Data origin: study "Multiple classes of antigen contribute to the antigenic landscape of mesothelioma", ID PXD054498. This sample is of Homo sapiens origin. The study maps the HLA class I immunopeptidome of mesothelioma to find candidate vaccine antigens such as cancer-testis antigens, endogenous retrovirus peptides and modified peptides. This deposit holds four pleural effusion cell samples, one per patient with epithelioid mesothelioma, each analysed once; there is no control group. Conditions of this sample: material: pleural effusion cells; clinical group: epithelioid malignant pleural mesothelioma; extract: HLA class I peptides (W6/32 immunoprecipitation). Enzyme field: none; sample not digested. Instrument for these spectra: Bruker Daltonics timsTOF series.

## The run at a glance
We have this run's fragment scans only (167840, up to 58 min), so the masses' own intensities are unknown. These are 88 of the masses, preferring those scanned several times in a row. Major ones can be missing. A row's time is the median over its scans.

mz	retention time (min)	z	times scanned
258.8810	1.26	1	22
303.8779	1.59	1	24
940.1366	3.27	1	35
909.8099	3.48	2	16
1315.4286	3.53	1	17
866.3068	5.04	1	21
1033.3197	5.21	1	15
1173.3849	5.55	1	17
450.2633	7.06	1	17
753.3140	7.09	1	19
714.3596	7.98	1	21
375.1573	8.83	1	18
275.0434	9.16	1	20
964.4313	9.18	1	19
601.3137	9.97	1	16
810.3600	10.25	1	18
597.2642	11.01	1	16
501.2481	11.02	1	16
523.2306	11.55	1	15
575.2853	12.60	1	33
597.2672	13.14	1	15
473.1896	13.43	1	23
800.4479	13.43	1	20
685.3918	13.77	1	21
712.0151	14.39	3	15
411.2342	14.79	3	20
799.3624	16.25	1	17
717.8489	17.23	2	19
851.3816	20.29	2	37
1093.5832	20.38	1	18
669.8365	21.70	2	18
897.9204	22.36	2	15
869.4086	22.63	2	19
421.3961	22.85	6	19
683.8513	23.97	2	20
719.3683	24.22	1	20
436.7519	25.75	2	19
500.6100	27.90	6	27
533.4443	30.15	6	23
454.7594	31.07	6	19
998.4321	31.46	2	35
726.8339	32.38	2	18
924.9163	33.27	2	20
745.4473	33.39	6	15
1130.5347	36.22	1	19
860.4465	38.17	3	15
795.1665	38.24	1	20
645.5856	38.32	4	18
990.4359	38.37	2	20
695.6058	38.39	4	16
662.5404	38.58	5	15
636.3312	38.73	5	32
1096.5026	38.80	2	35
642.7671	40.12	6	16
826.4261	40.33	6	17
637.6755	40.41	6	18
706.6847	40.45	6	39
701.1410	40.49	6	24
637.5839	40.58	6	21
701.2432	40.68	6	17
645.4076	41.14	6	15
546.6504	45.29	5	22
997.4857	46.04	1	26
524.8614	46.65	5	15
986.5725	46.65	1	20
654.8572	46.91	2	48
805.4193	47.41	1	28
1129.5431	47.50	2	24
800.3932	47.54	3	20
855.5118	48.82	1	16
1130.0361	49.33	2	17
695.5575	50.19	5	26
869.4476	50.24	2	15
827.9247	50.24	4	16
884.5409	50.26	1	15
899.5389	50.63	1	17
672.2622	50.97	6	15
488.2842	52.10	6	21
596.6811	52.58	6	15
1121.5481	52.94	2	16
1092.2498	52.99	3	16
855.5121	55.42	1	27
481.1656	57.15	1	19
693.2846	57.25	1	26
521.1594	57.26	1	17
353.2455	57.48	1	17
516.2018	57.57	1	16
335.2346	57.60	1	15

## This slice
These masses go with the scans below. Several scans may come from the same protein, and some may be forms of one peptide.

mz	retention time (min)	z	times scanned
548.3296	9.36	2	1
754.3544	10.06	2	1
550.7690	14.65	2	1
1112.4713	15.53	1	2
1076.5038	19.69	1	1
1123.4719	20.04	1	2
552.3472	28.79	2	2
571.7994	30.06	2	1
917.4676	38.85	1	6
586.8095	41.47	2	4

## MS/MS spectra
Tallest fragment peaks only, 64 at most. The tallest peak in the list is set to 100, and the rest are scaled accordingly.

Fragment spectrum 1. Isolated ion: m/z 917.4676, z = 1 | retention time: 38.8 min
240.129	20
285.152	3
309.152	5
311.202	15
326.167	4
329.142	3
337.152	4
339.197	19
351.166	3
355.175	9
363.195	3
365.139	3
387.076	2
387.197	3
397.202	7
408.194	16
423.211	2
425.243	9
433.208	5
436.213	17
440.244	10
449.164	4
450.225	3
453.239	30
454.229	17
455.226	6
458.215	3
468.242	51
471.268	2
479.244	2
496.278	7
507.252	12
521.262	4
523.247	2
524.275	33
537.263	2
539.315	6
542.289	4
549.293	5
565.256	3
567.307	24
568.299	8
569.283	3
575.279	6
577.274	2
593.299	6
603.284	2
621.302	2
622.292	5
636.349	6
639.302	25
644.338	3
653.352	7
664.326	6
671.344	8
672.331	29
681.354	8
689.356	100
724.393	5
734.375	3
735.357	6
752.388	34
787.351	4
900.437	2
Fragment annotation: PAA internal = 240.129; AVN internal = 285.152; b3 = 326.167; PAAV internal = 339.197; y3 = 351.166; b4 = 397.202; y4-NH3 = 433.208; a5 = 440.244; y4 = 450.225; PAAVN internal = 453.239; b5 = 468.242; y5 = 521.262; PAAVNA internal = 524.275; a6 = 539.315; b6-H2O = 549.293; b6 = 567.307; y6-NH3 = 575.279; a7 = 653.352; b7-NH3 = 664.326; y7-NH3 = 672.331; b7 = 681.354; y7 = 689.356; a8 = 724.393; b8-H2O = 734.375; b8-NH3 = 735.357; b8 = 752.388; p-NH3 = 900.437
Interpretation: DIPAAVNAF
P(correct): 99%
Could also be: n/a
Protein: Nuclear autoantigenic sperm protein (NASP, P49321)

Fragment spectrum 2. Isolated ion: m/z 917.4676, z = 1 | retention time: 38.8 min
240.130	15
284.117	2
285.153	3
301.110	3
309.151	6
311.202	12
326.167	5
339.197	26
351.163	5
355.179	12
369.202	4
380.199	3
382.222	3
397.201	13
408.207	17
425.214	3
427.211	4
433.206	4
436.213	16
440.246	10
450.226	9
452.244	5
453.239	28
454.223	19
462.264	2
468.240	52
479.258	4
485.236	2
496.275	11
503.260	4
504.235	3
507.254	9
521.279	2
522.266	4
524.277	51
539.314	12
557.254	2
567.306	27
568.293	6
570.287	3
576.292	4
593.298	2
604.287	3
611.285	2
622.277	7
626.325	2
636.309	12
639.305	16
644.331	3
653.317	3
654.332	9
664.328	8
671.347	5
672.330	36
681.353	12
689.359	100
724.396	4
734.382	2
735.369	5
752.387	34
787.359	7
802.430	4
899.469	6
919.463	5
Same precursor as scan 1 and at about the same time. Shared peaks include that scan's b4, b5, b6, b7, b8, y3, y4 and y7.
Fragment annotation: PAA internal = 240.130; AVN internal = 285.153; b3 = 326.167; PAAV internal = 339.197; y3 = 351.163; b4 = 397.201; y4-NH3 = 433.206; a5 = 440.246; y4 = 450.226; PAAVN internal = 453.239; b5 = 468.240; y5-NH3 = 504.235; y5 = 521.279; PAAVNA internal = 524.277; a6 = 539.314; b6 = 567.306; b7-NH3 = 664.328; y7-NH3 = 672.330; b7 = 681.353; y7 = 689.359; a8 = 724.396; b8-H2O = 734.382; b8-NH3 = 735.369; b8 = 752.387; y8 = 802.430; p-H2O = 899.469
Interpretation: DIPAAVNAF
P(correct): 99%
Could also be: n/a
Protein: Nuclear autoantigenic sperm protein (NASP, P49321)

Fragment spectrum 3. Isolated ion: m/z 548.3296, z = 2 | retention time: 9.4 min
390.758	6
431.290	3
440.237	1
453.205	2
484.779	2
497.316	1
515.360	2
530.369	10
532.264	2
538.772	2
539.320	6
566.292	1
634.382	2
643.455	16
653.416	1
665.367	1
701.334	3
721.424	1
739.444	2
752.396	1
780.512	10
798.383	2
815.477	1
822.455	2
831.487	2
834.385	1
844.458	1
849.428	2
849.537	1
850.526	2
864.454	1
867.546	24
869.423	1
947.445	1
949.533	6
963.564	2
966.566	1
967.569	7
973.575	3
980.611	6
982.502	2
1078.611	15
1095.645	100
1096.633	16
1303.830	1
Fragment annotation: y6^2+ = 390.758; b4 = 453.205; y4 = 530.369; p-H2O^2+ = 539.320; b5 = 566.292; y5 = 643.455; b6 = 665.367; y6 = 780.512; y7-H2O = 849.537; y7-NH3 = 850.526; y7 = 867.546; b8 = 949.533; y8 = 980.611; p = 1095.645; p 13C = 1096.633
Interpretation: DISHLVRKK
P(correct): 99%
Could also be: n/a
Protein: Nuclear autoantigenic sperm protein (NASP, P49321)

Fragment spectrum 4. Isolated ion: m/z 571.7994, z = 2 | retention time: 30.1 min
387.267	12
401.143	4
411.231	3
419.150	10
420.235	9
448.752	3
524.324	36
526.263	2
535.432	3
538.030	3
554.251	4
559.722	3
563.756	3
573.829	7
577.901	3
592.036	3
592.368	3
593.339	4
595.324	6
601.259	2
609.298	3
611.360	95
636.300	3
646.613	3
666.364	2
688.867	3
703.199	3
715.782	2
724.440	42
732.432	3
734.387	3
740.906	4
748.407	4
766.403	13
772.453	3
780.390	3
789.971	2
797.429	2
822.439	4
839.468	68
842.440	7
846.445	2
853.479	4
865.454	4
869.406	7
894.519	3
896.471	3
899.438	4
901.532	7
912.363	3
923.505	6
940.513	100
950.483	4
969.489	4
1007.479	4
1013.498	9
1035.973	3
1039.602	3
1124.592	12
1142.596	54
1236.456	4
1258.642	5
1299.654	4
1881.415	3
Fragment annotation: y3 = 387.267; b4-H2O = 401.143; y7-H2O^2+ = 411.231; b4 = 419.150; y7^2+ = 420.235; y4 = 524.324; y5-H2O = 593.339; b6-H2O = 601.259; y5 = 611.360; y6 = 724.440; y7-NH3 = 822.439; y7 = 839.468; b8 = 869.406; y8 = 940.513; b9-H2O = 950.483; p = 1142.596
Interpretation: CVTDISHLVR
P(correct): 99%
Could also be: n/a
Protein: Nuclear autoantigenic sperm protein (NASP, P49321)

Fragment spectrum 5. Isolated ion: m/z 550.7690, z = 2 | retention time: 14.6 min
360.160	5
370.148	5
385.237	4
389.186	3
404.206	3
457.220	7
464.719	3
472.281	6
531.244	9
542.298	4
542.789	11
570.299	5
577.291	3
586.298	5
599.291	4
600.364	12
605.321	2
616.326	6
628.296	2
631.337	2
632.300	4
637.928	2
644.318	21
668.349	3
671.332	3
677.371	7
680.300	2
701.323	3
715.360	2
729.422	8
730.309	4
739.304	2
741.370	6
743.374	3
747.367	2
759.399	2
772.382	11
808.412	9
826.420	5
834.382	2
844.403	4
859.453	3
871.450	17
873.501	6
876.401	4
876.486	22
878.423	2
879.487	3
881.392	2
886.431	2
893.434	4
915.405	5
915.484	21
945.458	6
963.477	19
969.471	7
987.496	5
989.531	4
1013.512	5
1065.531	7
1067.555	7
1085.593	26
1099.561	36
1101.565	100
Fragment annotation: y3 = 360.160; y4 = 457.220; b4 = 531.244; y5 = 570.299; a5 = 616.326; b5 = 644.318; b6 = 741.370; y7 = 826.420; b7 = 878.423; y8 = 963.477
Interpretation: HHQQLPHGF
P(correct): 99%
Could also be: n/a
Protein: Ataxin-2-like protein (ATXN2L, Q8WWM7)

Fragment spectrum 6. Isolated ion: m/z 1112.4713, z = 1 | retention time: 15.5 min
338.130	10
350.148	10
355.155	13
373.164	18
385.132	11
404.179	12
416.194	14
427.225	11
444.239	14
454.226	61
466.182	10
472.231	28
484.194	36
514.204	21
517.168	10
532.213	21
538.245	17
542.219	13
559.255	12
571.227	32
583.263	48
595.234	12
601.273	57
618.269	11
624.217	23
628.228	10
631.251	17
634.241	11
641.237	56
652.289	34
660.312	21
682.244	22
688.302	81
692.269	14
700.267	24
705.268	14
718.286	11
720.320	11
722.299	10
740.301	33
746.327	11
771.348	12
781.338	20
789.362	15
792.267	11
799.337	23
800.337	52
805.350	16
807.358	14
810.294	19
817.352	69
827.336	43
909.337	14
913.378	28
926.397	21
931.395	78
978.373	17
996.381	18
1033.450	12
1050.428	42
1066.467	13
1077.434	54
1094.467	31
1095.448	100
Fragment annotation: b4 = 373.164; a5 = 444.239; b5-H2O = 454.226; b5 = 472.231; b6-H2O = 583.263; b6 = 601.273; y5-NH3 = 624.217; y5 = 641.237; a7 = 660.312; b7 = 688.302; y6-H2O = 722.299; y6 = 740.301; a8 = 789.362; b8-H2O = 799.337; y7-NH3 = 810.294; b8 = 817.352; y7 = 827.336; y8-NH3 = 909.337; b9-H2O = 913.378; y8 = 926.397; b9 = 931.395; p-H2O = 1094.467; p-NH3 = 1095.448
Interpretation: GEVSVESENY
P(correct): 99%
Could also be: n/a
Protein: Nuclear autoantigenic sperm protein (NASP, P49321)

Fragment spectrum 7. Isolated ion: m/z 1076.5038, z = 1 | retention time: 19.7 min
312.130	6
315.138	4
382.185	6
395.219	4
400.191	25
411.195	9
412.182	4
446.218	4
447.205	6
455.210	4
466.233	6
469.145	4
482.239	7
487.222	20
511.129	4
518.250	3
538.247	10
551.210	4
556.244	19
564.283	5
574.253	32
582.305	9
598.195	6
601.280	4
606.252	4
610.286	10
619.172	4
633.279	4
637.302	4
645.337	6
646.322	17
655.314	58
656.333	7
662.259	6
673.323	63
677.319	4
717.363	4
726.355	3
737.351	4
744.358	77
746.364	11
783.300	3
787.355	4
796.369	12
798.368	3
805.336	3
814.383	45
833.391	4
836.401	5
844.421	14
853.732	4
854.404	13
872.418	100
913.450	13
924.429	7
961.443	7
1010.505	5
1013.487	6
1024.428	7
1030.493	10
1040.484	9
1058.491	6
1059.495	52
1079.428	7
Fragment annotation: HSS internal = 312.130; y2-H2O = 315.138; b3 = 400.191; VHSS internal = 411.195; b4 = 487.222; b5-H2O = 556.244; b5 = 574.253; a6 = 645.337; b6-H2O = 655.314; b6 = 673.323; y6 = 677.319; b7-H2O = 726.355; b7 = 744.358; y7-H2O = 796.369; y7 = 814.383; a8 = 844.421; b8-H2O = 854.404; b8 = 872.418; y8 = 913.450; p-H2O = 1058.491; p-NH3 = 1059.495
Interpretation: YVHSSVAQW
P(correct): 99%
Could also be: n/a
Protein: C-Jun-amino-terminal kinase-interacting protein 4 (SPAG9, O60271)

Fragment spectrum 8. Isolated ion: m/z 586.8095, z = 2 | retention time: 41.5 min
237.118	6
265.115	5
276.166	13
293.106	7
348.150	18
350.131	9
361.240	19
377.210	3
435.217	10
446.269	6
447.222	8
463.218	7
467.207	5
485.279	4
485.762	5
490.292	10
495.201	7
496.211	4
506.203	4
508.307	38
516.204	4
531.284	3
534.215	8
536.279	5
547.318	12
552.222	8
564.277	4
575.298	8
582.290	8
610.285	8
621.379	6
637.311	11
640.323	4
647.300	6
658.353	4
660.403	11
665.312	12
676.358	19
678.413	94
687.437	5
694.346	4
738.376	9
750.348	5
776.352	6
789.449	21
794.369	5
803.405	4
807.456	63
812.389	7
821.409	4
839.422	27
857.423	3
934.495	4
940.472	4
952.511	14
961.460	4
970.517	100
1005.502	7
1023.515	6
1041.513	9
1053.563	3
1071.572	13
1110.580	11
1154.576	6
Fragment annotation: TY-CO internal = 237.118; TY internal = 265.115; FK internal = 276.166; YE internal = 293.106; b3-H2O = 348.150; YEG internal = 350.131; y3 = 361.240; FKT internal = 377.210; GIFK internal = 446.269; EGIF internal = 447.222; YEGI internal = 463.218; a4 = 467.207; y8^2+ = 485.762; y4-H2O = 490.292; b4 = 495.201; b4 13C = 496.211; y4 = 508.307; b5-H2O = 534.215; y9^2+ = 536.279; b5 = 552.222; y5 = 621.379; a6 = 637.311; b6-H2O = 647.300; y6-H2O = 660.403; b6 = 665.312; y6 = 678.413; y7-H2O = 789.449; b7-H2O = 794.369; y7 = 807.456; b7 = 812.389; b8 = 940.472; y8-H2O = 952.511; y8 = 970.517; b9-H2O = 1023.515; b9 = 1041.513; y9-H2O = 1053.563; y9 = 1071.572
Interpretation: TTYEGIFKTL
P(correct): 99%
Could also be: n/a
Protein: Ataxin-2-like protein (ATXN2L, Q8WWM7)

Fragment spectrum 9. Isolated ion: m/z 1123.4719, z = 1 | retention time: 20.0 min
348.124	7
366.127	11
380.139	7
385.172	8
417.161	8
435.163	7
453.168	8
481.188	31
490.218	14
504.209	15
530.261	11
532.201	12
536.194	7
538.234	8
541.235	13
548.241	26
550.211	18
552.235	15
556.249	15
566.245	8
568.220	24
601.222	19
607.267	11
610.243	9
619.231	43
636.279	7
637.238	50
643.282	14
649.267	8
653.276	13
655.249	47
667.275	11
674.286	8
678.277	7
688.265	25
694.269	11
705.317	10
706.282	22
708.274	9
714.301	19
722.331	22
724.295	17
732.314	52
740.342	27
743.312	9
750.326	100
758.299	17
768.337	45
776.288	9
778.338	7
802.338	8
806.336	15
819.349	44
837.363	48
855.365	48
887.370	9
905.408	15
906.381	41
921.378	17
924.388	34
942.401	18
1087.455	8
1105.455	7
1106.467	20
Fragment annotation: YDS internal = 366.127; TYD internal = 380.139; b4 = 481.188; y5-H2O = 538.234; b5-H2O = 550.211; y5 = 556.249; b5 = 568.220; b6-H2O = 637.238; y6 = 643.282; b6 = 655.249; a7 = 740.342; b7-H2O = 750.326; y7 = 758.299; b7 = 768.337; b8-H2O = 837.363; b8 = 855.365; y8 = 921.378; b9-H2O = 924.388; b9 = 942.401; p-H2O = 1105.455; p-NH3 = 1106.467
Interpretation: TTYDSSLSSY
P(correct): 99%
Could also be: n/a
Protein: Ataxin-2-like protein (ATXN2L, Q8WWM7)

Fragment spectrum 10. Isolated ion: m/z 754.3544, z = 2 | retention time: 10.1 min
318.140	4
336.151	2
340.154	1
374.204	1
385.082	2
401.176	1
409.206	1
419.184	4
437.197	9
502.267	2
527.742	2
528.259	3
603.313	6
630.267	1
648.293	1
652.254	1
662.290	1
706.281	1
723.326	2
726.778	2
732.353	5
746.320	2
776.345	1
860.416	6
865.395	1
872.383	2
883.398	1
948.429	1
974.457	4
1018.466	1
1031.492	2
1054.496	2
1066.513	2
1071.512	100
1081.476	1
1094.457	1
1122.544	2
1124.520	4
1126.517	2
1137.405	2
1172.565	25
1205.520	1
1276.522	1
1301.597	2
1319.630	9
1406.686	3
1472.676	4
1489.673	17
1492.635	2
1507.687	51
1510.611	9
Fragment annotation: b3-H2O = 318.140; b3 = 336.151; PNQ internal = 340.154; y3 = 374.204; a4 = 409.206; b4-H2O = 419.184; b4 = 437.197; y4 = 502.267; y9-NH3^2+ = 527.742; y5 = 603.313; b6-H2O = 630.267; b6 = 648.293; y6 = 732.353; b7 = 776.345; y7 = 860.416; y8 = 974.457; y9-NH3 = 1054.496; y9 = 1071.512; y10 = 1172.565; b11 = 1205.520; y11-H2O = 1301.597; y11 = 1319.630; p = 1507.687
Interpretation: TSFTPNQETQAQR
P(correct): 99%
Could also be: n/a
Protein: Myeloid cell nuclear differentiation antigen (MNDA, P41218)

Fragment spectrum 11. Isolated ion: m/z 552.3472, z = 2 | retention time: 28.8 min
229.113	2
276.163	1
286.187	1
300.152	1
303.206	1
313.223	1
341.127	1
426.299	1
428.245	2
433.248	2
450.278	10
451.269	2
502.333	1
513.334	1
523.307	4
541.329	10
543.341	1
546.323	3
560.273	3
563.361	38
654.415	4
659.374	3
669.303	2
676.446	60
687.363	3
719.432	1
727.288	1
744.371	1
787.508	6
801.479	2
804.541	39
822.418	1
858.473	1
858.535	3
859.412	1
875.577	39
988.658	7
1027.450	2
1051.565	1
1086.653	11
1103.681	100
Fragment annotation: b2 = 229.113; FK internal = 276.163; y2-NH3 = 286.187; b3 = 300.152; y2 = 303.206; LAK internal = 313.223; LAKI internal = 426.299; b4 = 428.245; y3-NH3 = 433.248; y3 = 450.278; KIIF internal = 502.333; a5 = 513.334; b5 = 541.329; p-H2O^2+ = 543.341; y4 = 563.361; b6 = 654.415; y5 = 676.446; y6-NH3 = 787.508; b7 = 801.479; y6 = 804.541; y7-NH3 = 858.535; y7 = 875.577; y8 = 988.658; p = 1103.681
Interpretation: DLAKIIFKR
P(correct): 99%
Could also be: n/a
Protein: Nuclear autoantigenic sperm protein (NASP, P49321)

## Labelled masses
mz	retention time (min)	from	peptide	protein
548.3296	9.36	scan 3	DISHLVRKK	NASP
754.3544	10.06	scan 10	TSFTPNQETQAQR	MNDA
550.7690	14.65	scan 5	HHQQLPHGF	ATXN2L
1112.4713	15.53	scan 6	GEVSVESENY	NASP
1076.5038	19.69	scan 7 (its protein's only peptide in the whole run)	YVHSSVAQW	SPAG9 (rests on one peptide)
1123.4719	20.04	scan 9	TTYDSSLSSY	ATXN2L
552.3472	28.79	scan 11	DLAKIIFKR	NASP
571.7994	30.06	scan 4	CVTDISHLVR	NASP
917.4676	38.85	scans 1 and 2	DIPAAVNAF	NASP
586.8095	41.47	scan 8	TTYEGIFKTL	ATXN2L

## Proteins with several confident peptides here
- Scans 1, 2, 3, 4, 6 and 11: 5 peptides of Nuclear autoantigenic sperm protein (NASP, P49321). These scans cover residues 58-66, 523-531, 549-558 and 708-719 of its 788 residues.
- Scans 5, 8 and 9: 3 peptides of Ataxin-2-like protein (ATXN2L, Q8WWM7). These scans cover residues 143-152, 268-277 and 949-957 of its 1075 residues.